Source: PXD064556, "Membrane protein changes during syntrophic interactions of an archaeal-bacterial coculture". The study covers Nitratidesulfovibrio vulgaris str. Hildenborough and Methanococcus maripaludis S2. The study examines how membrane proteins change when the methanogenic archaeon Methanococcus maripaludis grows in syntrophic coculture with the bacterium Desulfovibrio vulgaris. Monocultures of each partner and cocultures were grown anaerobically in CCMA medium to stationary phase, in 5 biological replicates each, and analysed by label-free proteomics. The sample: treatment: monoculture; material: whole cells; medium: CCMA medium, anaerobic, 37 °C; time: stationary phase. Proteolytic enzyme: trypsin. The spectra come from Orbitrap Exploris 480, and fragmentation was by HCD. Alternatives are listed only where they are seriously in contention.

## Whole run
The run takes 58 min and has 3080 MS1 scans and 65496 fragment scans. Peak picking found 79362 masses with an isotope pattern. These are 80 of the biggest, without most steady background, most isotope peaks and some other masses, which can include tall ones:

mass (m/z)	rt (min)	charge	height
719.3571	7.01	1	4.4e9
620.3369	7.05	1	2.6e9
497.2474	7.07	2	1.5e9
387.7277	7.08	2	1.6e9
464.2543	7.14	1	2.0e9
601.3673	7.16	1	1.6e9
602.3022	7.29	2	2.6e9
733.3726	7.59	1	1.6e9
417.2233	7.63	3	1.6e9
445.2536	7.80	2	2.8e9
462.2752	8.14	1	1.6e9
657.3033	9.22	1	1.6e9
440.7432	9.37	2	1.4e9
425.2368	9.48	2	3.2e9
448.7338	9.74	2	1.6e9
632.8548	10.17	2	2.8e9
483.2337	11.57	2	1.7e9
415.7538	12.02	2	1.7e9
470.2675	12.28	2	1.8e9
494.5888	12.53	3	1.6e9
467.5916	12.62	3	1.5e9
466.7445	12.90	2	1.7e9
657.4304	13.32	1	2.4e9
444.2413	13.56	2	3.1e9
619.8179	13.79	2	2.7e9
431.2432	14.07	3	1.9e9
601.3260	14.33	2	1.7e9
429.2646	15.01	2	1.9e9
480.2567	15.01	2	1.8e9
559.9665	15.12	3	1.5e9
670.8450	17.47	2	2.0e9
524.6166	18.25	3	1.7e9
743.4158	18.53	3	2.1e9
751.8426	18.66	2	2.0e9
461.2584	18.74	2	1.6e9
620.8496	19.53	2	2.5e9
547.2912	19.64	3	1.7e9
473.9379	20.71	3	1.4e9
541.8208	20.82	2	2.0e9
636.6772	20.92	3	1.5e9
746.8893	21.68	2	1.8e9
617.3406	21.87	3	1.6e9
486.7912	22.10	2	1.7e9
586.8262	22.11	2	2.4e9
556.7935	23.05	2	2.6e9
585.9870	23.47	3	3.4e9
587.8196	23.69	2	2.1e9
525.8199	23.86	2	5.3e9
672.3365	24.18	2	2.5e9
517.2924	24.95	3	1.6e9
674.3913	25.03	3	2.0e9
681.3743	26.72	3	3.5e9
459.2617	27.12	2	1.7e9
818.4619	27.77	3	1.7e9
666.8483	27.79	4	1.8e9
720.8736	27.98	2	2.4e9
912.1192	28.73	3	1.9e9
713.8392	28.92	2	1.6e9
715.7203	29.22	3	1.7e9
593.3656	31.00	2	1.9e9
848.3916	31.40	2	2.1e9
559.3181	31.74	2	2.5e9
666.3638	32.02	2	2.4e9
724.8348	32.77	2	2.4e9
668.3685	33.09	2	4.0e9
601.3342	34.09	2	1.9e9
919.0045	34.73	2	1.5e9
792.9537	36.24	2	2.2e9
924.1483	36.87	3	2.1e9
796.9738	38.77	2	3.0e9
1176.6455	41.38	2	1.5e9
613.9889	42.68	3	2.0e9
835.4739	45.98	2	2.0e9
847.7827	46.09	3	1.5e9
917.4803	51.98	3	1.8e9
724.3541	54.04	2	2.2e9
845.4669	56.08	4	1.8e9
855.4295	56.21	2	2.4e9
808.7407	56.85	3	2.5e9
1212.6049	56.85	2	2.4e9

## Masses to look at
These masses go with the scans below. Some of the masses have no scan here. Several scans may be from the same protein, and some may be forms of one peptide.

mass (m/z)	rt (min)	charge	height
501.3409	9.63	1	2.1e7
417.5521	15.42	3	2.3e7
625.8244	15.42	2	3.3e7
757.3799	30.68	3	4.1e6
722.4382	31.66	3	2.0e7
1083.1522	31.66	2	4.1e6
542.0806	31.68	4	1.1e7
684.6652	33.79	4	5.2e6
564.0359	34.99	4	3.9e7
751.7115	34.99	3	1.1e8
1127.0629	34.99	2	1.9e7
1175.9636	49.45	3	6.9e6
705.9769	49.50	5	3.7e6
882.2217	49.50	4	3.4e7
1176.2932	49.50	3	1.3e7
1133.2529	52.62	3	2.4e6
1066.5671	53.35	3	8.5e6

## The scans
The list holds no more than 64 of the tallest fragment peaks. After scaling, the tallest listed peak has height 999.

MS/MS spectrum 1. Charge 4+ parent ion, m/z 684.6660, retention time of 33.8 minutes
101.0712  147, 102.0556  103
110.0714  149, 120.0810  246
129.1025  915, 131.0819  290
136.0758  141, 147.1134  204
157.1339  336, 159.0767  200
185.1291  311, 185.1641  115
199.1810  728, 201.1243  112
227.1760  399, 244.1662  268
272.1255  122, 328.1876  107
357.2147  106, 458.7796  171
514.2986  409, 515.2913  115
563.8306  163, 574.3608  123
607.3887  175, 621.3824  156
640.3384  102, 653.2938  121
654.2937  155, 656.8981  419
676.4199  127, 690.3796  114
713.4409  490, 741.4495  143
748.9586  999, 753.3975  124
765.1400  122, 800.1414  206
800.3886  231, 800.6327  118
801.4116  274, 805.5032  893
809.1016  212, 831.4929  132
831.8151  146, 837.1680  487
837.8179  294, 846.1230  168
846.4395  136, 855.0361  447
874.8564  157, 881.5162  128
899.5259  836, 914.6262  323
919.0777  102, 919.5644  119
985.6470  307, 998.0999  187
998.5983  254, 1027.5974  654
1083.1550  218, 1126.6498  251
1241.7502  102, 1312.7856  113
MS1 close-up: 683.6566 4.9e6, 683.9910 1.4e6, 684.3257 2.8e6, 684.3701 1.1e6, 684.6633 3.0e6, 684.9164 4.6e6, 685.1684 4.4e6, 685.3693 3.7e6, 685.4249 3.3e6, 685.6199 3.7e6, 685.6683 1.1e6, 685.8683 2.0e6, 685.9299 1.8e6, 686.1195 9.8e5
Putative peptide: ILSEKGISAQVIAIATIKPIDKDAIK
Assignment confidence: confident
Identified fragments:
101.0712  147 imm(Q), 102.0556  103 imm(E)
110.0714  149 unknown, 120.0810  246 unknown
129.1025  915 y1-H2O, 131.0819  290 int. SA-CO
136.0758  141 unknown, 147.1134  204 y1
157.1339  336 int. IA-CO, 159.0767  200 int. SA
185.1291  311 int. IA, 185.1641  115 unknown
199.1810  728 a2, 201.1243  112 int. LS
227.1760  399 b2, 244.1662  268 unknown
272.1255  122 unknown, 328.1876  107 unknown
357.2147  106 int. IDK, 458.7796  171 unknown
514.2986  409 b10(2+), 515.2913  115 unknown
563.8306  163 b11(2+), 574.3608  123 y5
607.3887  175 unknown, 621.3824  156 y11(2+)
640.3384  102 unknown, 653.2938  121 unknown
654.2937  155 unknown, 656.8981  419 y12(2+)
676.4199  127 unknown, 690.3796  114 unknown
713.4409  490 y13(2+), 741.4495  143 b7
748.9586  999 y14(2+), 753.3975  124 unknown
765.1400  122 y22(3+), 800.1414  206 unknown
800.3886  231 unknown, 800.6327  118 unknown
801.4116  274 unknown, 805.5032  893 y15(2+)
809.1016  212 unknown, 831.4929  132 unknown
831.8151  146 unknown, 837.1680  487 y24(3+)
837.8179  294 unknown, 846.1230  168 unknown
846.4395  136 unknown, 855.0361  447 y16(2+)
874.8564  157 y25(3+), 881.5162  128 b9-H2O
899.5259  836 b9, 914.6262  323 unknown
919.0777  102 b18(2+), 919.5644  119 unknown
985.6470  307 unknown, 998.0999  187 y19(2+)
998.5983  254 y19(2+)+i, 1027.5974  654 unknown
1083.1550  218 y21(2+), 1126.6498  251 b11
1241.7502  102 y11, 1312.7856  113 y12

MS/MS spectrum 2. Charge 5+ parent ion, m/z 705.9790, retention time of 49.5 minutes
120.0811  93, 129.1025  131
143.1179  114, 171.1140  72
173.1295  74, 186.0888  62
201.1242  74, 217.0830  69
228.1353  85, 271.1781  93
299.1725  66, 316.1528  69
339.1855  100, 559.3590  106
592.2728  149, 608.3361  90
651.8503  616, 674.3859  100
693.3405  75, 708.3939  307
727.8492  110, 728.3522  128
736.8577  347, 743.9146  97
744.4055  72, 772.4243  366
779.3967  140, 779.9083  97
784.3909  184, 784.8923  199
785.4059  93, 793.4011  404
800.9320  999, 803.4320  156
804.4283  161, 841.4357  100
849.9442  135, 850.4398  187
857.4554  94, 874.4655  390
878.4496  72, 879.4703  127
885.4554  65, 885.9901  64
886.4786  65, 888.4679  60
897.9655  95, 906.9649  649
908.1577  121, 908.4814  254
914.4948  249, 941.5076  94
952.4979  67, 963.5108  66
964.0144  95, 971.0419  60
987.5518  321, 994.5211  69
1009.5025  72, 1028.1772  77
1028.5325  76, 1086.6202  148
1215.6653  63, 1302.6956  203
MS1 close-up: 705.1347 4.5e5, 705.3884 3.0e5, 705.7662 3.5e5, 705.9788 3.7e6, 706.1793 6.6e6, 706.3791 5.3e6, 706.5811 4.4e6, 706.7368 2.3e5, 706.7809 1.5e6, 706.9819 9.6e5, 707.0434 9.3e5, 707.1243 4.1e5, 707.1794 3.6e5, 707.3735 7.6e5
Putative peptide: NSKDFIVSIEDHSIIGGLGGAISEVIAEDGLNKK
Assignment confidence: confident
Identified fragments:
120.0811  93 imm(F), 129.1025  131 y1-H2O
143.1179  114 int. IG-CO, 171.1140  72 int. IG
173.1295  74 int. SI-CO, 186.0888  62 int. GGA
201.1242  74 int. SI, 217.0830  69 int. SE
228.1353  85 int. LN, 271.1781  93 unknown
299.1725  66 int. LGGA, 316.1528  69 int. SEV
339.1855  100 unknown, 559.3590  106 y5
592.2728  149 b5, 608.3361  90 y11(2+)
651.8503  616 y12(2+), 674.3859  100 y6
693.3405  75 b12(2+), 708.3939  307 y13(2+)
727.8492  110 b13-H2O(2+), 728.3522  128 b13-NH3(2+)
736.8577  347 b13(2+), 743.9146  97 y14(2+)
744.4055  72 unknown, 772.4243  366 y15(2+)
779.3967  140 unknown, 779.9083  97 unknown
784.3909  184 b14-H2O(2+), 784.8923  199 b14-NH3(2+)
785.4059  93 unknown, 793.4011  404 b14(2+)
800.9320  999 y16(2+), 803.4320  156 y7
804.4283  161 b7, 841.4357  100 unknown
849.9442  135 b15(2+), 850.4398  187 b15(2+)+i
857.4554  94 unknown, 874.4655  390 y8
878.4496  72 b16(2+), 879.4703  127 unknown
885.4554  65 unknown, 885.9901  64 y18(2+)
886.4786  65 unknown, 888.4679  60 unknown
897.9655  95 b17-H2O(2+), 906.9649  649 b17(2+)
908.1577  121 y27(3+), 908.4814  254 b27(3+)
914.4948  249 y19(2+), 941.5076  94 unknown
952.4979  67 unknown, 963.5108  66 b18(2+)
964.0144  95 b18(2+)+i, 971.0419  60 y20(2+)
987.5518  321 y9, 994.5211  69 unknown
1009.5025  72 unknown, 1028.1772  77 unknown
1028.5325  76 unknown, 1086.6202  148 y10
1215.6653  63 y11, 1302.6956  203 y12

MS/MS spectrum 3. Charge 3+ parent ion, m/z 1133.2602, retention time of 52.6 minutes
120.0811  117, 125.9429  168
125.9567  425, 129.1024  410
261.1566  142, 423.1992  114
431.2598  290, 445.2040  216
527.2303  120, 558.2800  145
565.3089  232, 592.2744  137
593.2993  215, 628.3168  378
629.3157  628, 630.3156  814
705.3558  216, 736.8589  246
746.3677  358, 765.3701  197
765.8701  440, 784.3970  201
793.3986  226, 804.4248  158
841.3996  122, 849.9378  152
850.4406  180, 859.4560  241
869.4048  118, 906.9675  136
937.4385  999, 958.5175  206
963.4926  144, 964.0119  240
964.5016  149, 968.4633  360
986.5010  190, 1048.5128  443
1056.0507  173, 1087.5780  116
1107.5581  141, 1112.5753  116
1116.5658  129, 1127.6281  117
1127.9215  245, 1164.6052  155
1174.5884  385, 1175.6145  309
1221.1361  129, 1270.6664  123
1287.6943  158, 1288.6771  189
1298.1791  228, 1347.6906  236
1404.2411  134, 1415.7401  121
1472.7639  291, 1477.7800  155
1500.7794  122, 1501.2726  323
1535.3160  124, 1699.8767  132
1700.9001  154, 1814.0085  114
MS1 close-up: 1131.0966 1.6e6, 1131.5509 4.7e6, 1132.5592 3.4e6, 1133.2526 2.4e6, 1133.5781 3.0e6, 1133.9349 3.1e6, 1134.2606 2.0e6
Relative to scan 2, this peptide measures about 128.10 Da lighter. Recurring here: scan 2's b5, b7, b13(2+), b14(2+), b15(2+), b17(2+) and b18(2+). Shifted by that mass: that scan's y5 to 431.2598 (y4 here), y8 to 746.3677 (y7 here), y9 to 859.4560 (y8 here), y10 to 958.5175 (y9 here), y11 to 1087.5780 (y10 here).
Putative peptide: NSKDFIVSIEDHSIIGGLGGAISEVIAEDGLNK
Assignment confidence: confident
Identified fragments:
120.0811  117 imm(F), 125.9429  168 unknown
125.9567  425 unknown, 129.1024  410 y1-H2O
261.1566  142 y2, 423.1992  114 unknown
431.2598  290 y4, 445.2040  216 b4
527.2303  120 unknown, 558.2800  145 b10-H2O(2+)
565.3089  232 unknown, 592.2744  137 b5
593.2993  215 unknown, 628.3168  378 unknown
629.3157  628 unknown, 630.3156  814 unknown
705.3558  216 b6, 736.8589  246 b13(2+)
746.3677  358 y7, 765.3701  197 unknown
765.8701  440 unknown, 784.3970  201 b14-H2O(2+)
793.3986  226 b14(2+), 804.4248  158 b7
841.3996  122 unknown, 849.9378  152 b15(2+)
850.4406  180 y18(2+), 859.4560  241 y8
869.4048  118 unknown, 906.9675  136 b17(2+)
937.4385  999 unknown, 958.5175  206 y9
963.4926  144 b18(2+), 964.0119  240 unknown
964.5016  149 unknown, 968.4633  360 unknown
986.5010  190 unknown, 1048.5128  443 unknown
1056.0507  173 b21(2+), 1087.5780  116 y10
1107.5581  141 unknown, 1112.5753  116 b22(2+)
1116.5658  129 b10-NH3, 1127.6281  117 unknown
1127.9215  245 unknown, 1164.6052  155 unknown
1174.5884  385 y11, 1175.6145  309 unknown
1221.1361  129 unknown, 1270.6664  123 y12-NH3
1287.6943  158 y12, 1288.6771  189 y26-H2O(2+)
1298.1791  228 unknown, 1347.6906  236 unknown
1404.2411  134 unknown, 1415.7401  121 y14
1472.7639  291 y15, 1477.7800  155 unknown
1500.7794  122 unknown, 1501.2726  323 unknown
1535.3160  124 unknown, 1699.8767  132 y18
1700.9001  154 unknown, 1814.0085  114 unknown

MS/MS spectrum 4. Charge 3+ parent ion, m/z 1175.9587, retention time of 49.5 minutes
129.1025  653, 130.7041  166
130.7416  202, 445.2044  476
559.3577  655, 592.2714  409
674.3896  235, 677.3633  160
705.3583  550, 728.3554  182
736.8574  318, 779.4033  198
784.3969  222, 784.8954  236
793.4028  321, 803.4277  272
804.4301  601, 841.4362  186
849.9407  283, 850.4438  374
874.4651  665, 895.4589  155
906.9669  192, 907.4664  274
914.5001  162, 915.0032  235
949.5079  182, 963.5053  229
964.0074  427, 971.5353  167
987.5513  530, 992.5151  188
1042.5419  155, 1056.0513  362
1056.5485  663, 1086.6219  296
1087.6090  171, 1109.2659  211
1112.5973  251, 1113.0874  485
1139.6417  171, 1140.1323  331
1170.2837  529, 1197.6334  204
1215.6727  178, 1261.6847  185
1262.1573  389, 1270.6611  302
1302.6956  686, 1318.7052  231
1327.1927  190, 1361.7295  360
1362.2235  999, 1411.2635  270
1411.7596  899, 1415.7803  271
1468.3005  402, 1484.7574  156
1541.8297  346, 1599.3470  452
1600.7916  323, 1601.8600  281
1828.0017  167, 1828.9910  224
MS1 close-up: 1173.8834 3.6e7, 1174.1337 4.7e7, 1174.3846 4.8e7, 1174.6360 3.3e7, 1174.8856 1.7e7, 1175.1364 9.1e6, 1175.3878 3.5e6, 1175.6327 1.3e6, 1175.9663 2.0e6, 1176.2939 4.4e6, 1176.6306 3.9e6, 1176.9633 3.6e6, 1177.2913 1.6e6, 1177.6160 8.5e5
Same neutral mass as scan 2, at another charge and at about the same time. Recurring here: that scan's y6, y7, y8, y9, y10, y11, y12 and y19(2+).
Putative peptide: NSKDFIVSIEDHSIIGGLGGAISEVIAEDGLNKK
Assignment confidence: confident
Identified fragments:
129.1025  653 y1-H2O, 130.7041  166 unknown
130.7416  202 unknown, 445.2044  476 b4
559.3577  655 y5, 592.2714  409 b5
674.3896  235 y6, 677.3633  160 a6
705.3583  550 b6, 728.3554  182 b13-NH3(2+)
736.8574  318 b13(2+), 779.4033  198 unknown
784.3969  222 b14-H2O(2+), 784.8954  236 b14-NH3(2+)
793.4028  321 b14(2+), 803.4277  272 y7
804.4301  601 b7, 841.4362  186 b15-NH3(2+)
849.9407  283 b15(2+), 850.4438  374 b15(2+)+i
874.4651  665 y8, 895.4589  155 unknown
906.9669  192 b17(2+), 907.4664  274 b17(2+)+i
914.5001  162 y19(2+), 915.0032  235 y19(2+)+i
949.5079  182 unknown, 963.5053  229 b18(2+)
964.0074  427 b18(2+)+i, 971.5353  167 unknown
987.5513  530 y9, 992.5151  188 unknown
1042.5419  155 unknown, 1056.0513  362 b21(2+)
1056.5485  663 b21(2+)+i, 1086.6219  296 y10
1087.6090  171 unknown, 1109.2659  211 unknown
1112.5973  251 b22(2+), 1113.0874  485 unknown
1139.6417  171 y23(2+), 1140.1323  331 unknown
1170.2837  529 p-NH3(3+), 1197.6334  204 y11-H2O
1215.6727  178 y11, 1261.6847  185 y25(2+)
1262.1573  389 unknown, 1270.6611  302 unknown
1302.6956  686 y12, 1318.7052  231 unknown
1327.1927  190 unknown, 1361.7295  360 y27(2+)
1362.2235  999 b27(2+), 1411.2635  270 y28(2+)
1411.7596  899 unknown, 1415.7803  271 y13
1468.3005  402 unknown, 1484.7574  156 unknown
1541.8297  346 unknown, 1599.3470  452 unknown
1600.7916  323 unknown, 1601.8600  281 unknown
1828.0017  167 y19, 1828.9910  224 y19+i

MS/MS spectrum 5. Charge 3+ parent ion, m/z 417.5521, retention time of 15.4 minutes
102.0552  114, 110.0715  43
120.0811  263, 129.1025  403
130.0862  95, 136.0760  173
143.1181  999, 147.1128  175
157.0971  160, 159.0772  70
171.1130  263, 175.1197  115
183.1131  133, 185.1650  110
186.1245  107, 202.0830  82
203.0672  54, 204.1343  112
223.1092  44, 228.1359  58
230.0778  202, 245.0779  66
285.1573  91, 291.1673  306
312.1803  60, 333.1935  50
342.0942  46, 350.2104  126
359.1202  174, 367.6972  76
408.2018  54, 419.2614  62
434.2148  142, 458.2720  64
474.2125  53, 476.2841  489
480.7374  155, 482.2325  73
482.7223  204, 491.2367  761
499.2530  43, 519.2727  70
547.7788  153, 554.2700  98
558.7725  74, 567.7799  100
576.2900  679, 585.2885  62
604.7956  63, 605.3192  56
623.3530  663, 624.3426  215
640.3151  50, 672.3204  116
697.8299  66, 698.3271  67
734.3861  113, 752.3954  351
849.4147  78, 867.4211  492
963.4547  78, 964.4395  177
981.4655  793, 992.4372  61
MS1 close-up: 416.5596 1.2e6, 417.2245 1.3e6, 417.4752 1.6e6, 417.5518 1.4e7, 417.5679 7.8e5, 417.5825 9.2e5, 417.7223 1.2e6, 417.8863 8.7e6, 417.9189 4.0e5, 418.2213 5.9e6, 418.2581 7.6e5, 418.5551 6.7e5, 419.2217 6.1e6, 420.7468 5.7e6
Putative peptide: VGINDEFGKSGK
Assignment confidence: confident
Identified fragments:
102.0552  114 imm(E), 110.0715  43 unknown
120.0811  263 imm(F), 129.1025  403 a2
130.0862  95 y1-NH3, 136.0760  173 unknown
143.1181  999 int. GI-CO, 147.1128  175 y1
157.0971  160 b2, 159.0772  70 unknown
171.1130  263 int. GI, 175.1197  115 unknown
183.1131  133 unknown, 185.1650  110 unknown
186.1245  107 y2-H2O, 202.0830  82 int. ND-CO
203.0672  54 unknown, 204.1343  112 y2
223.1092  44 unknown, 228.1359  58 int. IN
230.0778  202 int. ND, 245.0779  66 int. DE
285.1573  91 int. GIN, 291.1673  306 y3
312.1803  60 y6(2+), 333.1935  50 int. FGK
342.0942  46 unknown, 350.2104  126 unknown
359.1202  174 int. NDE, 367.6972  76 y7-H2O(2+)
408.2018  54 unknown, 419.2614  62 y4
434.2148  142 y8(2+), 458.2720  64 y5-H2O
474.2125  53 unknown, 476.2841  489 y5
480.7374  155 unknown, 482.2325  73 unknown
482.7223  204 y9-NH3(2+), 491.2367  761 y9(2+)
499.2530  43 b5, 519.2727  70 unknown
547.7788  153 y10(2+), 554.2700  98 unknown
558.7725  74 unknown, 567.7799  100 y11-NH3(2+)
576.2900  679 y11(2+), 585.2885  62 unknown
604.7956  63 unknown, 605.3192  56 unknown
623.3530  663 y6, 624.3426  215 unknown
640.3151  50 unknown, 672.3204  116 unknown
697.8299  66 unknown, 698.3271  67 unknown
734.3861  113 y7-H2O, 752.3954  351 y7
849.4147  78 y8-H2O, 867.4211  492 y8
963.4547  78 y9-H2O, 964.4395  177 y9-NH3
981.4655  793 y9, 992.4372  61 unknown

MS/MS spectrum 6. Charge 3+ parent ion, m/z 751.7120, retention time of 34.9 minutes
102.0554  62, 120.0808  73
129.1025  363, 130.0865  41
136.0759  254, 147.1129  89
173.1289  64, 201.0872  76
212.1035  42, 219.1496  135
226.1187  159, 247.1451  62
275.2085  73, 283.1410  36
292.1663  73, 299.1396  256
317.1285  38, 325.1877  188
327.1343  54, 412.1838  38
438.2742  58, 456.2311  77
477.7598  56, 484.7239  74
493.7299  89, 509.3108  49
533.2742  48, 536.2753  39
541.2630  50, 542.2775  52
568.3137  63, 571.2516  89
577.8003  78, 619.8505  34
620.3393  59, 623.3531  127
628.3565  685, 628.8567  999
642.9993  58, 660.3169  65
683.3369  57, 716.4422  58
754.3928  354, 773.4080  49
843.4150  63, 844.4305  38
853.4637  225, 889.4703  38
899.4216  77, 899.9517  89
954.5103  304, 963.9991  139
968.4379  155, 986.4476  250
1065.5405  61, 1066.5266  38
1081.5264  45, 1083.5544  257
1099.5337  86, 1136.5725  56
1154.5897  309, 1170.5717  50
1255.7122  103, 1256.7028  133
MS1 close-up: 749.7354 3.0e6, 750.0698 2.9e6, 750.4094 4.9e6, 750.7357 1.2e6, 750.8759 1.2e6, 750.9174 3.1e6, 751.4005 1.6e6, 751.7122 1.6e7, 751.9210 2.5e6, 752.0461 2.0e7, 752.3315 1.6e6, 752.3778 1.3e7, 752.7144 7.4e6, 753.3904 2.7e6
Putative peptide: YYKLDSESIAETVMNAYKK
Assignment confidence: confident
Identified fragments:
102.0554  62 imm(E), 120.0808  73 unknown
129.1025  363 y1-H2O, 130.0865  41 y1-NH3
136.0759  254 imm(Y), 147.1129  89 y1
173.1289  64 unknown, 201.0872  76 int. AE
212.1035  42 unknown, 219.1496  135 unknown
226.1187  159 unknown, 247.1451  62 unknown
275.2085  73 y2, 283.1410  36 unknown
292.1663  73 int. YK, 299.1396  256 a2
317.1285  38 int. MNA, 325.1877  188 unknown
327.1343  54 b2, 412.1838  38 unknown
438.2742  58 y3, 456.2311  77 unknown
477.7598  56 y8(2+), 484.7239  74 b8-H2O(2+)
493.7299  89 b8(2+), 509.3108  49 y4
533.2742  48 y9-H2O(2+), 536.2753  39 unknown
541.2630  50 b9-H2O(2+), 542.2775  52 y9(2+)
568.3137  63 b4, 571.2516  89 unknown
577.8003  78 y10(2+), 619.8505  34 unknown
620.3393  59 unknown, 623.3531  127 y5
628.3565  685 unknown, 628.8567  999 unknown
642.9993  58 y17(3+), 660.3169  65 unknown
683.3369  57 b5, 716.4422  58 unknown
754.3928  354 y6, 773.4080  49 unknown
843.4150  63 y15(2+), 844.4305  38 unknown
853.4637  225 y7, 889.4703  38 unknown
899.4216  77 b7, 899.9517  89 y16(2+)
954.5103  304 y8, 963.9991  139 y17(2+)
968.4379  155 b8-H2O, 986.4476  250 b8
1065.5405  61 y9-H2O, 1066.5266  38 y9-NH3
1081.5264  45 b9-H2O, 1083.5544  257 y9
1099.5337  86 b9, 1136.5725  56 y10-H2O
1154.5897  309 y10, 1170.5717  50 b10
1255.7122  103 unknown, 1256.7028  133 unknown

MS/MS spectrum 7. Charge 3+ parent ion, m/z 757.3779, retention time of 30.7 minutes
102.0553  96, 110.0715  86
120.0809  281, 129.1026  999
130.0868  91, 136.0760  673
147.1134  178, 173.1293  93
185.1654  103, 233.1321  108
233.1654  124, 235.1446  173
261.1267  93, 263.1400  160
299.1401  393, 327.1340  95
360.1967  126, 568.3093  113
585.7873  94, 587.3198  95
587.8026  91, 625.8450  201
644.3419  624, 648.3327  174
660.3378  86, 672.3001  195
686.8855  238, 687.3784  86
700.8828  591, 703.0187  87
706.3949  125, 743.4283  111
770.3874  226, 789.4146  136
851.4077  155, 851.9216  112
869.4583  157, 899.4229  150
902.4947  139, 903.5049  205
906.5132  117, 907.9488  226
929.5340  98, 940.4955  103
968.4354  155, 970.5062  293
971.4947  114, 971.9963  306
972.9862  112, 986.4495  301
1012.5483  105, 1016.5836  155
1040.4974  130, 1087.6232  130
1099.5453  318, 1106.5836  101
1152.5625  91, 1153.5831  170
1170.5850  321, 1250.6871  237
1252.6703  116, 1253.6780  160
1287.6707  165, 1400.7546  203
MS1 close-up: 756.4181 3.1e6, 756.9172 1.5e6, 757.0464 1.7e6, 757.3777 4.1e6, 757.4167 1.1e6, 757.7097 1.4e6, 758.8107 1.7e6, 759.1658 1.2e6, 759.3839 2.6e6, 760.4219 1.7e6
Putative peptide: YYKLDSESIAETVM(+15.99)NAYKK at M+1
Assignment confidence: confident
Identified fragments:
102.0553  96 imm(E), 110.0715  86 unknown
120.0809  281 unknown, 129.1026  999 y1-H2O
130.0868  91 y1-NH3, 136.0760  673 imm(Y)
147.1134  178 y1, 173.1293  93 unknown
185.1654  103 unknown, 233.1321  108 unknown
233.1654  124 unknown, 235.1446  173 unknown
261.1267  93 unknown, 263.1400  160 unknown
299.1401  393 a2, 327.1340  95 b2
360.1967  126 unknown, 568.3093  113 b4
585.7873  94 b10(2+), 587.3198  95 unknown
587.8026  91 unknown, 625.8450  201 unknown
644.3419  624 unknown, 648.3327  174 y17(3+)
660.3378  86 unknown, 672.3001  195 unknown
686.8855  238 unknown, 687.3784  86 unknown
700.8828  591 unknown, 703.0187  87 unknown
706.3949  125 y6-CH4SO, 743.4283  111 unknown
770.3874  226 y6, 789.4146  136 unknown
851.4077  155 y15(2+), 851.9216  112 unknown
869.4583  157 y7, 899.4229  150 b7
902.4947  139 unknown, 903.5049  205 unknown
906.5132  117 y8-CH4SO, 907.9488  226 y16(2+)
929.5340  98 unknown, 940.4955  103 unknown
968.4354  155 b8-H2O, 970.5062  293 y8
971.4947  114 unknown, 971.9963  306 y17(2+)
972.9862  112 unknown, 986.4495  301 b8
1012.5483  105 unknown, 1016.5836  155 unknown
1040.4974  130 unknown, 1087.6232  130 unknown
1099.5453  318 b9, 1106.5836  101 y10-CH4SO
1152.5625  91 b10-H2O, 1153.5831  170 unknown
1170.5850  321 b10, 1250.6871  237 unknown
1252.6703  116 unknown, 1253.6780  160 unknown
1287.6707  165 unknown, 1400.7546  203 unknown

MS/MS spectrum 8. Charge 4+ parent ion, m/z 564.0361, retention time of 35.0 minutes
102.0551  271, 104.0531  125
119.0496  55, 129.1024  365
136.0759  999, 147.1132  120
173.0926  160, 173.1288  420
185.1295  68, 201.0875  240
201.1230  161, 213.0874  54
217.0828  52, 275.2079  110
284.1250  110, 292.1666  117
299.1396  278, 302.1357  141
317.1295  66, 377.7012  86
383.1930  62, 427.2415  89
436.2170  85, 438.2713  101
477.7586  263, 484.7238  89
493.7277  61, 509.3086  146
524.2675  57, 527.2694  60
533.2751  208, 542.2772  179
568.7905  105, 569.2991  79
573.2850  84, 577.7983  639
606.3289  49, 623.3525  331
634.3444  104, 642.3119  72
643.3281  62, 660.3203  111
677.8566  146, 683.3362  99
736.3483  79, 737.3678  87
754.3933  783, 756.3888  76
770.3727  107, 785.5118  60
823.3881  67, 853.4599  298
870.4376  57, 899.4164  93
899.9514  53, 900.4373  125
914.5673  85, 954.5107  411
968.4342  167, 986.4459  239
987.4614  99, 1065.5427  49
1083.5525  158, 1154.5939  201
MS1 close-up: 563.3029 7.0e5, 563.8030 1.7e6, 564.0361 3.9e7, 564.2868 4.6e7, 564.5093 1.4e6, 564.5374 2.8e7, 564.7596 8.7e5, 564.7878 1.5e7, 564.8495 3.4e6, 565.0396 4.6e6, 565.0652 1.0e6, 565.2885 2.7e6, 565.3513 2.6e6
The same neutral mass as scan 6, at another charge and at about the same time. Shared peaks include that scan's y7, y8, y8(2+), y9, y9(2+), y10, y10(2+) and y16(2+).
Putative peptide: YYKLDSESIAETVMNAYKK
Assignment confidence: confident
Identified fragments:
102.0551  271 imm(E), 104.0531  125 imm(M)
119.0496  55 unknown, 129.1024  365 y1-H2O
136.0759  999 imm(Y), 147.1132  120 y1
173.0926  160 int. AE-CO, 173.1288  420 int. SI-CO
185.1295  68 int. IA, 201.0875  240 int. AE
201.1230  161 int. SI, 213.0874  54 unknown
217.0828  52 int. SE, 275.2079  110 y2
284.1250  110 int. AET-H2O, 292.1666  117 int. YK
299.1396  278 a2, 302.1357  141 int. AET
317.1295  66 int. MNA, 377.7012  86 y6(2+)
383.1930  62 unknown, 427.2415  89 unknown
436.2170  85 unknown, 438.2713  101 y3
477.7586  263 y8(2+), 484.7238  89 b8-H2O(2+)
493.7277  61 b8(2+), 509.3086  146 y4
524.2675  57 y14(3+), 527.2694  60 unknown
533.2751  208 y9-H2O(2+), 542.2772  179 y9(2+)
568.7905  105 y10-H2O(2+), 569.2991  79 unknown
573.2850  84 unknown, 577.7983  639 y10(2+)
606.3289  49 y5-NH3, 623.3525  331 y5
634.3444  104 y11(2+), 642.3119  72 unknown
643.3281  62 unknown, 660.3203  111 unknown
677.8566  146 y12(2+), 683.3362  99 b5
736.3483  79 unknown, 737.3678  87 y6-NH3
754.3933  783 y6, 756.3888  76 unknown
770.3727  107 b6, 785.5118  60 unknown
823.3881  67 unknown, 853.4599  298 y7
870.4376  57 unknown, 899.4164  93 b7
899.9514  53 y16(2+), 900.4373  125 unknown
914.5673  85 unknown, 954.5107  411 y8
968.4342  167 b8-H2O, 986.4459  239 b8
987.4614  99 unknown, 1065.5427  49 y9-H2O
1083.5525  158 y9, 1154.5939  201 y10

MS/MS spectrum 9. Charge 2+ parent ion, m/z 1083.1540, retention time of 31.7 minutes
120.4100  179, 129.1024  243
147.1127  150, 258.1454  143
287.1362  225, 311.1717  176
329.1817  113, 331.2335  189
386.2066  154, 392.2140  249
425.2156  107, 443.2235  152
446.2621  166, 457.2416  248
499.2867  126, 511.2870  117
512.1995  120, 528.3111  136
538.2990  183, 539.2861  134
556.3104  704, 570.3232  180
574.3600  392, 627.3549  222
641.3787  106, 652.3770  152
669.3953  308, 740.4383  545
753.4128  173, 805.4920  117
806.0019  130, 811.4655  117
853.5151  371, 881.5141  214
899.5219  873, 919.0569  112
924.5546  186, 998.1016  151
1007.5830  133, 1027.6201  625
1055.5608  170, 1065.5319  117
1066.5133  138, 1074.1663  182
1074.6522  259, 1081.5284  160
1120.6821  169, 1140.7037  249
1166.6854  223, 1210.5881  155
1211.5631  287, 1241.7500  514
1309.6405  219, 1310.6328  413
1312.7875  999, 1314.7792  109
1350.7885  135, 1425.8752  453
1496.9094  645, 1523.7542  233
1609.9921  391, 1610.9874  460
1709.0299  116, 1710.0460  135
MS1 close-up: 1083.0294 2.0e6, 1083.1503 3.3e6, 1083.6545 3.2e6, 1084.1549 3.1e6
Against scan 1, this peptide measures about 570.34 Da lighter. Recurring here: scan 1's y1, y5, y11, y12, y15(2+) and y19(2+). Shifted by that mass: that scan's b9 to 329.1817 (b4 here), b11 to 556.3104 (b6 here).
Putative peptide: GISAQVIAIATIKPIDKDAIK
Assignment confidence: confident
Identified fragments:
120.4100  179 unknown, 129.1024  243 y1-H2O
147.1127  150 y1, 258.1454  143 b3
287.1362  225 int. SAQ, 311.1717  176 b4-H2O
329.1817  113 b4, 331.2335  189 y3
386.2066  154 int. SAQV, 392.2140  249 unknown
425.2156  107 unknown, 443.2235  152 unknown
446.2621  166 y4, 457.2416  248 b5
499.2867  126 unknown, 511.2870  117 unknown
512.1995  120 unknown, 528.3111  136 unknown
538.2990  183 b6-H2O, 539.2861  134 b6-NH3
556.3104  704 b6, 570.3232  180 unknown
574.3600  392 y5, 627.3549  222 unknown
641.3787  106 unknown, 652.3770  152 unknown
669.3953  308 b7, 740.4383  545 b8
753.4128  173 unknown, 805.4920  117 y15(2+)
806.0019  130 unknown, 811.4655  117 unknown
853.5151  371 b9, 881.5141  214 y8-H2O
899.5219  873 y8, 919.0569  112 y17(2+)
924.5546  186 b10, 998.1016  151 y19(2+)
1007.5830  133 b11-H2O, 1027.6201  625 y9
1055.5608  170 unknown, 1065.5319  117 unknown
1066.5133  138 unknown, 1074.1663  182 unknown
1074.6522  259 unknown, 1081.5284  160 unknown
1120.6821  169 b12-H2O, 1140.7037  249 y10
1166.6854  223 unknown, 1210.5881  155 unknown
1211.5631  287 unknown, 1241.7500  514 y11
1309.6405  219 unknown, 1310.6328  413 unknown
1312.7875  999 y12, 1314.7792  109 unknown
1350.7885  135 unknown, 1425.8752  453 y13
1496.9094  645 y14, 1523.7542  233 unknown
1609.9921  391 y15, 1610.9874  460 y15+i
1709.0299  116 unknown, 1710.0460  135 unknown

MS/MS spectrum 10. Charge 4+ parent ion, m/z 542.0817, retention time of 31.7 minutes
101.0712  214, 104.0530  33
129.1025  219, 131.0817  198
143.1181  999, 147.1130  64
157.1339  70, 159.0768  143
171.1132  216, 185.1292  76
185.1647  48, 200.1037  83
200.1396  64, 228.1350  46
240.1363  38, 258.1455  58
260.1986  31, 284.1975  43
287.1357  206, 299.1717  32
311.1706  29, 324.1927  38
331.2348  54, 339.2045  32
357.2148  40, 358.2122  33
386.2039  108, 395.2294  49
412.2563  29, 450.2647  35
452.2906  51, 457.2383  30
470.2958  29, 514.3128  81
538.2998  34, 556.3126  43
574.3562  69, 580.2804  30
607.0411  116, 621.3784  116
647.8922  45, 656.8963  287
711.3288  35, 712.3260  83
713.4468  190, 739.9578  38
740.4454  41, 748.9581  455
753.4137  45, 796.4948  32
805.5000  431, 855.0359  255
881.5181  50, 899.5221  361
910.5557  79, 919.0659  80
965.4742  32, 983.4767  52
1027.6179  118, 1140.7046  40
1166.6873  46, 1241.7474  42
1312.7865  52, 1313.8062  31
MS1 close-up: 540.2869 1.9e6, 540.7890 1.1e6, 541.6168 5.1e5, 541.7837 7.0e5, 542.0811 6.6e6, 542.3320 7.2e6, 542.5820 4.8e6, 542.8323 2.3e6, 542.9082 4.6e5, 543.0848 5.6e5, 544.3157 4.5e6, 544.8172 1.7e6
The same neutral mass as scan 9, in a different charge state and at about the same time. Recurring here: scan 9's y5, y8, y9, y10, y11, y12, y15(2+) and y17(2+).
Putative peptide: GISAQVIAIATIKPIDKDAIK
Assignment confidence: confident
Identified fragments:
101.0712  214 imm(Q), 104.0530  33 unknown
129.1025  219 y1-H2O, 131.0817  198 int. SA-CO
143.1181  999 a2, 147.1130  64 y1
157.1339  70 int. IA-CO, 159.0768  143 int. SA
171.1132  216 b2, 185.1292  76 int. IA
185.1647  48 unknown, 200.1037  83 int. AQ
200.1396  64 int. QV-CO, 228.1350  46 int. QV
240.1363  38 b3-H2O, 258.1455  58 b3
260.1986  31 y2, 284.1975  43 int. VIA
287.1357  206 int. SAQ, 299.1717  32 int. AQV
311.1706  29 b4-H2O, 324.1927  38 unknown
331.2348  54 y3, 339.2045  32 unknown
357.2148  40 int. IDK, 358.2122  33 unknown
386.2039  108 int. SAQV, 395.2294  49 unknown
412.2563  29 int. AQVI, 450.2647  35 y8(2+)
452.2906  51 unknown, 457.2383  30 b5
470.2958  29 unknown, 514.3128  81 y9(2+)
538.2998  34 b6-H2O, 556.3126  43 b6
574.3562  69 y5, 580.2804  30 unknown
607.0411  116 unknown, 621.3784  116 y11(2+)
647.8922  45 y12-H2O(2+), 656.8963  287 y12(2+)
711.3288  35 unknown, 712.3260  83 unknown
713.4468  190 unknown, 739.9578  38 y14-H2O(2+)
740.4454  41 y14-NH3(2+), 748.9581  455 y14(2+)
753.4137  45 unknown, 796.4948  32 y15-H2O(2+)
805.5000  431 y15(2+), 855.0359  255 y16(2+)
881.5181  50 y8-H2O, 899.5221  361 y8
910.5557  79 y17-NH3(2+), 919.0659  80 y17(2+)
965.4742  32 unknown, 983.4767  52 unknown
1027.6179  118 y9, 1140.7046  40 y10
1166.6873  46 unknown, 1241.7474  42 y11
1312.7865  52 y12, 1313.8062  31 unknown

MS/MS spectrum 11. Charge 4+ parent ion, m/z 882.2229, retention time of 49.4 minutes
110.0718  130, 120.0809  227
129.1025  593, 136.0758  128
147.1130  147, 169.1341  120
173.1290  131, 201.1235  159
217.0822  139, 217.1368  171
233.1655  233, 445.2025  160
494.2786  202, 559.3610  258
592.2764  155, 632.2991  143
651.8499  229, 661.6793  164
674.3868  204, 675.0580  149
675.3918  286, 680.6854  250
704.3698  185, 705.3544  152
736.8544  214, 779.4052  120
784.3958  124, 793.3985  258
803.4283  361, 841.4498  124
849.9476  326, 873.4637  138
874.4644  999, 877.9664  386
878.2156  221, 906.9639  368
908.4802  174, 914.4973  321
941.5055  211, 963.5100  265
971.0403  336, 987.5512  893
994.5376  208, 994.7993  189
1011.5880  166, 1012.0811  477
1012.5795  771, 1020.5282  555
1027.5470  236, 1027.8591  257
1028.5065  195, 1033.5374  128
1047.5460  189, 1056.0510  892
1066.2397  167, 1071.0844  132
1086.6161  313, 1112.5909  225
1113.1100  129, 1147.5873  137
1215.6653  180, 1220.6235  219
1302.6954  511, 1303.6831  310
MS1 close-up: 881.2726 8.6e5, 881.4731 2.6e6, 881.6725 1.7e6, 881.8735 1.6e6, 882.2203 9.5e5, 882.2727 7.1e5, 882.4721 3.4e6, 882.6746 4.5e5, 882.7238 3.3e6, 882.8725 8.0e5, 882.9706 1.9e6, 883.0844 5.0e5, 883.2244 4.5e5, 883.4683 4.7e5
Same neutral mass as scan 2, in a different charge state and at about the same time. Shared peaks include scan 2's y8, y9, y10, y11, y12, y12(2+), y19(2+) and y20(2+).
Putative peptide: NSKDFIVSIEDHSIIGGLGGAISEVIAEDGLNKK
Assignment confidence: confident
Identified fragments:
110.0718  130 imm(H), 120.0809  227 imm(F)
129.1025  593 y1-H2O, 136.0758  128 unknown
147.1130  147 y1, 169.1341  120 unknown
173.1290  131 int. SI-CO, 201.1235  159 int. SI
217.0822  139 int. SE, 217.1368  171 unknown
233.1655  233 unknown, 445.2025  160 b4
494.2786  202 y9(2+), 559.3610  258 y5
592.2764  155 b5, 632.2991  143 unknown
651.8499  229 y12(2+), 661.6793  164 b19(3+)
674.3868  204 y6, 675.0580  149 unknown
675.3918  286 unknown, 680.6854  250 b20(3+)
704.3698  185 b21(3+), 705.3544  152 b6
736.8544  214 b13(2+), 779.4052  120 unknown
784.3958  124 b14-H2O(2+), 793.3985  258 b14(2+)
803.4283  361 y7, 841.4498  124 y25(3+)
849.9476  326 b15(2+), 873.4637  138 unknown
874.4644  999 y8, 877.9664  386 p-NH3(4+)
878.2156  221 p-NH3(4+)+i, 906.9639  368 b17(2+)
908.4802  174 b27(3+), 914.4973  321 y19(2+)
941.5055  211 unknown, 963.5100  265 b18(2+)
971.0403  336 y20(2+), 987.5512  893 y9
994.5376  208 unknown, 994.7993  189 unknown
1011.5880  166 unknown, 1012.0811  477 unknown
1012.5795  771 unknown, 1020.5282  555 b20(2+)
1027.5470  236 unknown, 1027.8591  257 unknown
1028.5065  195 unknown, 1033.5374  128 unknown
1047.5460  189 b21-NH3(2+), 1056.0510  892 b21(2+)
1066.2397  167 y31(3+), 1071.0844  132 y22(2+)
1086.6161  313 y10, 1112.5909  225 b22(2+)
1113.1100  129 unknown, 1147.5873  137 b23-NH3(2+)
1215.6653  180 y11, 1220.6235  219 b24(2+)
1302.6954  511 y12, 1303.6831  310 unknown

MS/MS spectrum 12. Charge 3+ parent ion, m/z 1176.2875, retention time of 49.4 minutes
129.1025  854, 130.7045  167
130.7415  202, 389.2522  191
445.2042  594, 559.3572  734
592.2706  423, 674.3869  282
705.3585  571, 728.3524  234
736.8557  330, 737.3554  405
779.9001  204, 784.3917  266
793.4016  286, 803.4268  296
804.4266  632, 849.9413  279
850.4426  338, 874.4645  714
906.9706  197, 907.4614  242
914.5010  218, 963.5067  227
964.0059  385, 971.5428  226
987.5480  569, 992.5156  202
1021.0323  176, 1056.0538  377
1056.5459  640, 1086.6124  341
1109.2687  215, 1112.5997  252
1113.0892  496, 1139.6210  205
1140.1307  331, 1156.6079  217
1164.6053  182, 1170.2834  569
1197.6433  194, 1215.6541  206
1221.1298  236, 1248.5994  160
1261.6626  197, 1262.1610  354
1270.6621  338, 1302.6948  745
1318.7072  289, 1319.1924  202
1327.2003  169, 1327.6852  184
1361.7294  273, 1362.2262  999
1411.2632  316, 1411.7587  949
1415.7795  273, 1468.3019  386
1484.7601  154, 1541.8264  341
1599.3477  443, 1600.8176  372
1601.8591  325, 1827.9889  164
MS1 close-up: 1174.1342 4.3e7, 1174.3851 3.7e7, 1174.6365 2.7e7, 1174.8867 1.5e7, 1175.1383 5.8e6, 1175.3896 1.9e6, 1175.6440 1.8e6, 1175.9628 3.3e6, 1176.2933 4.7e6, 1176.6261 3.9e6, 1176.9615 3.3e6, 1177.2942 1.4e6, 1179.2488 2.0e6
Putative peptide: NSKDFIVSIEDHSIIGGLGGAISEVIAEDGLNKK at M+1
Assignment confidence: confident
Identified fragments:
129.1025  854 y1-H2O, 130.7045  167 unknown
130.7415  202 unknown, 389.2522  191 y3
445.2042  594 b4, 559.3572  734 y5
592.2706  423 b5, 674.3869  282 y6
705.3585  571 b6, 728.3524  234 b13-NH3(2+)
736.8557  330 b13(2+), 737.3554  405 b13(2+)+i
779.9001  204 unknown, 784.3917  266 b14-H2O(2+)
793.4016  286 b14(2+), 803.4268  296 y7
804.4266  632 b7, 849.9413  279 b15(2+)
850.4426  338 b15(2+)+i, 874.4645  714 y8
906.9706  197 b17(2+), 907.4614  242 unknown
914.5010  218 y19(2+), 963.5067  227 b18(2+)
964.0059  385 b18(2+)+i, 971.5428  226 unknown
987.5480  569 y9, 992.5156  202 unknown
1021.0323  176 unknown, 1056.0538  377 b21(2+)
1056.5459  640 unknown, 1086.6124  341 y10
1109.2687  215 unknown, 1112.5997  252 b22(2+)
1113.0892  496 unknown, 1139.6210  205 y23(2+)
1140.1307  331 y23(2+)+i, 1156.6079  217 unknown
1164.6053  182 unknown, 1170.2834  569 p-NH3(3+)
1197.6433  194 y11-H2O, 1215.6541  206 y11
1221.1298  236 unknown, 1248.5994  160 b11
1261.6626  197 y25(2+), 1262.1610  354 y25(2+)+i
1270.6621  338 unknown, 1302.6948  745 y12
1318.7072  289 unknown, 1319.1924  202 unknown
1327.2003  169 unknown, 1327.6852  184 unknown
1361.7294  273 y27(2+), 1362.2262  999 b27(2+)
1411.2632  316 y28(2+), 1411.7587  949 y28(2+)+i
1415.7795  273 y13, 1468.3019  386 unknown
1484.7601  154 unknown, 1541.8264  341 unknown
1599.3477  443 unknown, 1600.8176  372 unknown
1601.8591  325 unknown, 1827.9889  164 y19

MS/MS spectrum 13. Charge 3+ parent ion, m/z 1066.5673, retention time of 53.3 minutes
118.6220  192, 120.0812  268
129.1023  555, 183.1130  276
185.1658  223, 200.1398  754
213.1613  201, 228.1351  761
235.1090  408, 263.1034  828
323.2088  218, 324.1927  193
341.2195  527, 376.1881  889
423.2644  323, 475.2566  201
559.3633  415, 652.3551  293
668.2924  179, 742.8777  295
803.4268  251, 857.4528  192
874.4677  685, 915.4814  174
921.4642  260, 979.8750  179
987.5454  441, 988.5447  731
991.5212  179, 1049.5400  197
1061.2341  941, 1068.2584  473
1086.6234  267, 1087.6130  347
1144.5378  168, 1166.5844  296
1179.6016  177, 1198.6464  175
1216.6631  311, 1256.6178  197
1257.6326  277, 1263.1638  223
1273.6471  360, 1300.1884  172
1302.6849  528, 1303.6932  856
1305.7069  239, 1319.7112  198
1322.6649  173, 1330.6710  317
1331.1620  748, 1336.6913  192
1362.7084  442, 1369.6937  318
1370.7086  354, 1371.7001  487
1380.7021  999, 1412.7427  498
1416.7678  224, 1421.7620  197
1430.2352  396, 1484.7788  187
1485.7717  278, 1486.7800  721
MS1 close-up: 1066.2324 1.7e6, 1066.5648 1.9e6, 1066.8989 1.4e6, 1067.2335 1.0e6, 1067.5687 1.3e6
Putative peptide: DFIVSIEDHSIIGGLGGAISEVIAEDGLNKK at M+1
Assignment confidence: likely
Could also be: DFIVSIEDHSIVAGLGGAISEVIAEDGLNKK at M+1 (unlikely)
Identified fragments (top candidate):
118.6220  192 unknown, 120.0812  268 imm(F)
129.1023  555 y1-H2O, 183.1130  276 unknown
185.1658  223 unknown, 200.1398  754 unknown
213.1613  201 unknown, 228.1351  761 int. IGG
235.1090  408 a2, 263.1034  828 b2
323.2088  218 unknown, 324.1927  193 unknown
341.2195  527 int. IIGG, 376.1881  889 b3
423.2644  323 unknown, 475.2566  201 b4
559.3633  415 y5, 652.3551  293 unknown
668.2924  179 unknown, 742.8777  295 unknown
803.4268  251 y7, 857.4528  192 y8-NH3
874.4677  685 y8, 915.4814  174 unknown
921.4642  260 unknown, 979.8750  179 unknown
987.5454  441 y9, 988.5447  731 y9+i
991.5212  179 b20(2+), 1049.5400  197 unknown
1061.2341  941 unknown, 1068.2584  473 unknown
1086.6234  267 y10, 1087.6130  347 unknown
1144.5378  168 unknown, 1166.5844  296 unknown
1179.6016  177 unknown, 1198.6464  175 y11-NH3
1216.6631  311 unknown, 1256.6178  197 b11
1257.6326  277 unknown, 1263.1638  223 unknown
1273.6471  360 unknown, 1300.1884  172 unknown
1302.6849  528 y12, 1303.6932  856 y12+i
1305.7069  239 unknown, 1319.7112  198 unknown
1322.6649  173 unknown, 1330.6710  317 unknown
1331.1620  748 unknown, 1336.6913  192 unknown
1362.7084  442 unknown, 1369.6937  318 b12
1370.7086  354 b12+i, 1371.7001  487 b12+2i
1380.7021  999 unknown, 1412.7427  498 unknown
1416.7678  224 unknown, 1421.7620  197 unknown
1430.2352  396 unknown, 1484.7788  187 unknown
1485.7717  278 unknown, 1486.7800  721 unknown

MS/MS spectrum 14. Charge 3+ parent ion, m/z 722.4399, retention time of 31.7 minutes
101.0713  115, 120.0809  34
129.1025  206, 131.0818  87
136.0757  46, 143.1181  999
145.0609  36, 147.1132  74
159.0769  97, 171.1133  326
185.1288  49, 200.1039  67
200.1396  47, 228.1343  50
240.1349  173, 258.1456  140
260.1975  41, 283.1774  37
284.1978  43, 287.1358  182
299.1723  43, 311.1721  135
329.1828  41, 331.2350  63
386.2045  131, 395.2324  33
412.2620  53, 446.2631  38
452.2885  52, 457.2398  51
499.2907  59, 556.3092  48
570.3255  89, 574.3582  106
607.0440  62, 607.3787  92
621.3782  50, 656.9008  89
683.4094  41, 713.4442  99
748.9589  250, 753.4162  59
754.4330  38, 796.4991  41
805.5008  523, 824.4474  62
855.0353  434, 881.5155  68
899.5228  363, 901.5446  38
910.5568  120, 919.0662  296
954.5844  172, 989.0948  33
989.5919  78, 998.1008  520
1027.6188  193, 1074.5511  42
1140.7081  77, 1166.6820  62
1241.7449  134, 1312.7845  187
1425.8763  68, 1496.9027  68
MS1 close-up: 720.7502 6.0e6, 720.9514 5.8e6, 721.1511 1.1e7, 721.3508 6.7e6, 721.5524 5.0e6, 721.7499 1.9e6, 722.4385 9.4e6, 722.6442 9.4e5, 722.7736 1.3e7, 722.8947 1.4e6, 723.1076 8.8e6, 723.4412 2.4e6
Same neutral mass as scan 10, at another charge and at about the same time. The peaks in common include scan 10's y11, y11(2+), y12, y12(2+), y14(2+), y15(2+), y16(2+) and y17(2+).
Putative peptide: GISAQVIAIATIKPIDKDAIK
Assignment confidence: confident
Identified fragments:
101.0713  115 imm(Q), 120.0809  34 unknown
129.1025  206 y1-H2O, 131.0818  87 int. SA-CO
136.0757  46 unknown, 143.1181  999 a2
145.0609  36 unknown, 147.1132  74 y1
159.0769  97 int. SA, 171.1133  326 b2
185.1288  49 int. IA, 200.1039  67 int. AQ
200.1396  47 int. QV-CO, 228.1343  50 int. QV
240.1349  173 b3-H2O, 258.1456  140 b3
260.1975  41 y2, 283.1774  37 unknown
284.1978  43 int. VIA, 287.1358  182 int. SAQ
299.1723  43 int. AQV, 311.1721  135 b4-H2O
329.1828  41 b4, 331.2350  63 y3
386.2045  131 int. SAQV, 395.2324  33 unknown
412.2620  53 unknown, 446.2631  38 y4
452.2885  52 unknown, 457.2398  51 b5
499.2907  59 unknown, 556.3092  48 b6
570.3255  89 unknown, 574.3582  106 y5
607.0440  62 unknown, 607.3787  92 unknown
621.3782  50 y11(2+), 656.9008  89 y12(2+)
683.4094  41 unknown, 713.4442  99 y13(2+)
748.9589  250 y14(2+), 753.4162  59 unknown
754.4330  38 unknown, 796.4991  41 y15-H2O(2+)
805.5008  523 y15(2+), 824.4474  62 unknown
855.0353  434 y16(2+), 881.5155  68 y8-H2O
899.5228  363 y8, 901.5446  38 unknown
910.5568  120 y17-NH3(2+), 919.0662  296 y17(2+)
954.5844  172 y18(2+), 989.0948  33 y19-H2O(2+)
989.5919  78 y19-NH3(2+), 998.1008  520 y19(2+)
1027.6188  193 y9, 1074.5511  42 unknown
1140.7081  77 y10, 1166.6820  62 unknown
1241.7449  134 y11, 1312.7845  187 y12
1425.8763  68 y13, 1496.9027  68 y14

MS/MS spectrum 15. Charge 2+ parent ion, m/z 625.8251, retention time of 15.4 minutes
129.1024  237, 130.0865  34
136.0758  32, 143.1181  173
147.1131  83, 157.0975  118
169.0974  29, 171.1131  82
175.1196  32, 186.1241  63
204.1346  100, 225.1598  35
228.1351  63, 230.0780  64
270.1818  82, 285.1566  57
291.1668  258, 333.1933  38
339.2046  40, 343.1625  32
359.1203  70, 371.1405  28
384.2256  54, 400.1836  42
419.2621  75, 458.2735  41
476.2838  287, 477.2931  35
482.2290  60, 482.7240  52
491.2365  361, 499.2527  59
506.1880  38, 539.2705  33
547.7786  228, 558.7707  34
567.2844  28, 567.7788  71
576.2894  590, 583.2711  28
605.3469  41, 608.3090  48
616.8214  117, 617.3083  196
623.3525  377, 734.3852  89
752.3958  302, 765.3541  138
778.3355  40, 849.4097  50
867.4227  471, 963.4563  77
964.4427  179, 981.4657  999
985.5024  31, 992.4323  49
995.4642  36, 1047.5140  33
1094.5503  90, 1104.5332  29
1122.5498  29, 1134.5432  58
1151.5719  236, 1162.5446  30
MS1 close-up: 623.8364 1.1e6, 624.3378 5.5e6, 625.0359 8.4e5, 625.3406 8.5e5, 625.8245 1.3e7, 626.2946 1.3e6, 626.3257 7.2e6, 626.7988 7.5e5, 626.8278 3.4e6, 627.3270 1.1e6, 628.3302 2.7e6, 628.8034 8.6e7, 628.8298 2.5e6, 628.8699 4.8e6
The same neutral mass as scan 5, at another charge and at about the same time. Recurring here: scan 5's y5, y6, y7, y8, y9, y9(2+), y10(2+) and y11(2+).
Putative peptide: VGINDEFGKSGK
Assignment confidence: confident
Identified fragments:
129.1024  237 a2, 130.0865  34 y1-NH3
136.0758  32 unknown, 143.1181  173 int. GI-CO
147.1131  83 y1, 157.0975  118 b2
169.0974  29 unknown, 171.1131  82 int. GI
175.1196  32 unknown, 186.1241  63 y2-H2O
204.1346  100 y2, 225.1598  35 unknown
228.1351  63 int. IN, 230.0780  64 int. ND
270.1818  82 b3, 285.1566  57 int. GIN
291.1668  258 y3, 333.1933  38 int. FGK
339.2046  40 unknown, 343.1625  32 int. IND
359.1203  70 int. NDE, 371.1405  28 unknown
384.2256  54 b4, 400.1836  42 int. GIND
419.2621  75 y4, 458.2735  41 y5-H2O
476.2838  287 y5, 477.2931  35 unknown
482.2290  60 b5-NH3, 482.7240  52 y9-NH3(2+)
491.2365  361 y9(2+), 499.2527  59 b5
506.1880  38 int. NDEF, 539.2705  33 y10-NH3(2+)
547.7786  228 y10(2+), 558.7707  34 unknown
567.2844  28 y11-H2O(2+), 567.7788  71 y11-NH3(2+)
576.2894  590 y11(2+), 583.2711  28 unknown
605.3469  41 y6-H2O, 608.3090  48 unknown
616.8214  117 p-H2O(2+), 617.3083  196 p-NH3(2+)
623.3525  377 y6, 734.3852  89 y7-H2O
752.3958  302 y7, 765.3541  138 unknown
778.3355  40 unknown, 849.4097  50 y8-H2O
867.4227  471 y8, 963.4563  77 y9-H2O
964.4427  179 y9-NH3, 981.4657  999 y9
985.5024  31 unknown, 992.4323  49 unknown
995.4642  36 unknown, 1047.5140  33 b10
1094.5503  90 y10, 1104.5332  29 b11
1122.5498  29 unknown, 1134.5432  58 y11-NH3
1151.5719  236 y11, 1162.5446  30 unknown

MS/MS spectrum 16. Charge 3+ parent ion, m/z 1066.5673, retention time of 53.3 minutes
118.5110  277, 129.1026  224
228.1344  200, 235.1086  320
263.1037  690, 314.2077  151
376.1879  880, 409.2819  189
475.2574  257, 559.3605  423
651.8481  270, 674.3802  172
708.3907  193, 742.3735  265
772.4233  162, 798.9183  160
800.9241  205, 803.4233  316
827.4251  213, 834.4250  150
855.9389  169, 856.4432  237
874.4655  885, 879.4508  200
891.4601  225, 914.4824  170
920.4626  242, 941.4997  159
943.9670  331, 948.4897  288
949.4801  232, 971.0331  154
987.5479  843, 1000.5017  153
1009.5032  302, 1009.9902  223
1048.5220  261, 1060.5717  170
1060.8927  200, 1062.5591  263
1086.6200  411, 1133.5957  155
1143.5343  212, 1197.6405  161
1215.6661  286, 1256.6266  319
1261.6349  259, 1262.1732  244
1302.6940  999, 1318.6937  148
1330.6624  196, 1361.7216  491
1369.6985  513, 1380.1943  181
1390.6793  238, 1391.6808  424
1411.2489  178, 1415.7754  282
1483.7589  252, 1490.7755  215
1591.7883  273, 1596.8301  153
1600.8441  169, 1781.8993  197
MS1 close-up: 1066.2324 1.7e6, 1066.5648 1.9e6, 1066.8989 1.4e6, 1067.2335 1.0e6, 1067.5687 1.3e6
Putative peptide: DFIVSIEDHSIIGGLGGAISEVIAEDGLNKK at M+1
Assignment confidence: probable
Identified fragments:
118.5110  277 unknown, 129.1026  224 y1-H2O
228.1344  200 int. LN, 235.1086  320 a2
263.1037  690 b2, 314.2077  151 int. SII
376.1879  880 b3, 409.2819  189 unknown
475.2574  257 b4, 559.3605  423 y5
651.8481  270 y12(2+), 674.3802  172 y6
708.3907  193 y13(2+), 742.3735  265 b14(2+)
772.4233  162 y15(2+), 798.9183  160 b15(2+)
800.9241  205 y16(2+), 803.4233  316 y7
827.4251  213 b16(2+), 834.4250  150 unknown
855.9389  169 b17(2+), 856.4432  237 y8-H2O
874.4655  885 y8, 879.4508  200 unknown
891.4601  225 b18(2+), 914.4824  170 y19(2+)
920.4626  242 unknown, 941.4997  159 unknown
943.9670  331 unknown, 948.4897  288 unknown
949.4801  232 unknown, 971.0331  154 y20(2+)
987.5479  843 y9, 1000.5017  153 unknown
1009.5032  302 unknown, 1009.9902  223 unknown
1048.5220  261 unknown, 1060.5717  170 p-NH3(3+)
1060.8927  200 unknown, 1062.5591  263 unknown
1086.6200  411 y10, 1133.5957  155 unknown
1143.5343  212 b10, 1197.6405  161 b24(2+)
1215.6661  286 y11, 1256.6266  319 b11
1261.6349  259 unknown, 1262.1732  244 b25(2+)
1302.6940  999 y12, 1318.6937  148 unknown
1330.6624  196 unknown, 1361.7216  491 y27(2+)
1369.6985  513 b12, 1380.1943  181 unknown
1390.6793  238 unknown, 1391.6808  424 unknown
1411.2489  178 y28(2+), 1415.7754  282 y13
1483.7589  252 b14, 1490.7755  215 unknown
1591.7883  273 unknown, 1596.8301  153 b15
1600.8441  169 y16, 1781.8993  197 b18

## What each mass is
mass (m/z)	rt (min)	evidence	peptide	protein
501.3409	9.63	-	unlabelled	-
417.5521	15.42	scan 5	VGINDEFGKSGK	Transketoloase, C terminal half (Q6LY78)
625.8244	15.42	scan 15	VGINDEFGKSGK	Transketoloase, C terminal half (Q6LY78)
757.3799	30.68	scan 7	YYKLDSESIAETVM(+15.99)NAYKK at M+1	Transketoloase, C terminal half (Q6LY78)
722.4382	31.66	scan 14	GISAQVIAIATIKPIDKDAIK	Transketoloase, C terminal half (Q6LY78)
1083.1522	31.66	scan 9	GISAQVIAIATIKPIDKDAIK	Transketoloase, C terminal half (Q6LY78)
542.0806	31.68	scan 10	GISAQVIAIATIKPIDKDAIK	Transketoloase, C terminal half (Q6LY78)
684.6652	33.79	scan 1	ILSEKGISAQVIAIATIKPIDKDAIK	Transketoloase, C terminal half (Q6LY78)
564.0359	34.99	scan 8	YYKLDSESIAETVMNAYKK	Transketoloase, C terminal half (Q6LY78)
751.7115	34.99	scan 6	YYKLDSESIAETVMNAYKK	Transketoloase, C terminal half (Q6LY78)
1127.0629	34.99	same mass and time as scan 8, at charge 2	YYKLDSESIAETVMNAYKK	Transketoloase, C terminal half (Q6LY78)
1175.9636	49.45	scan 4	NSKDFIVSIEDHSIIGGLGGAISEVIAEDGLNKK	Transketoloase, C terminal half (Q6LY78)
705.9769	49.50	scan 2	NSKDFIVSIEDHSIIGGLGGAISEVIAEDGLNKK	Transketoloase, C terminal half (Q6LY78)
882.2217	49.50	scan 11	NSKDFIVSIEDHSIIGGLGGAISEVIAEDGLNKK	Transketoloase, C terminal half (Q6LY78)
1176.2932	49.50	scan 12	NSKDFIVSIEDHSIIGGLGGAISEVIAEDGLNKK at M+1	Transketoloase, C terminal half (Q6LY78)
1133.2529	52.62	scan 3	NSKDFIVSIEDHSIIGGLGGAISEVIAEDGLNK	Transketoloase, C terminal half (Q6LY78)
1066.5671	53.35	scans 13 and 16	DFIVSIEDHSIIGGLGGAISEVIAEDGLNKK at M+1	Transketoloase, C terminal half (Q6LY78)

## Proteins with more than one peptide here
- Scans 1, 2, 3, 4, 5, 6, 7, 8, 9, 10, 11, 12, 14, 15 and 16: 7 peptides of Transketoloase, C terminal half (MMP1113, Q6LY78). These scans cover residues 213-272, 276-287 and 294-312 of its 312 residues. Scan 13 may belong here too.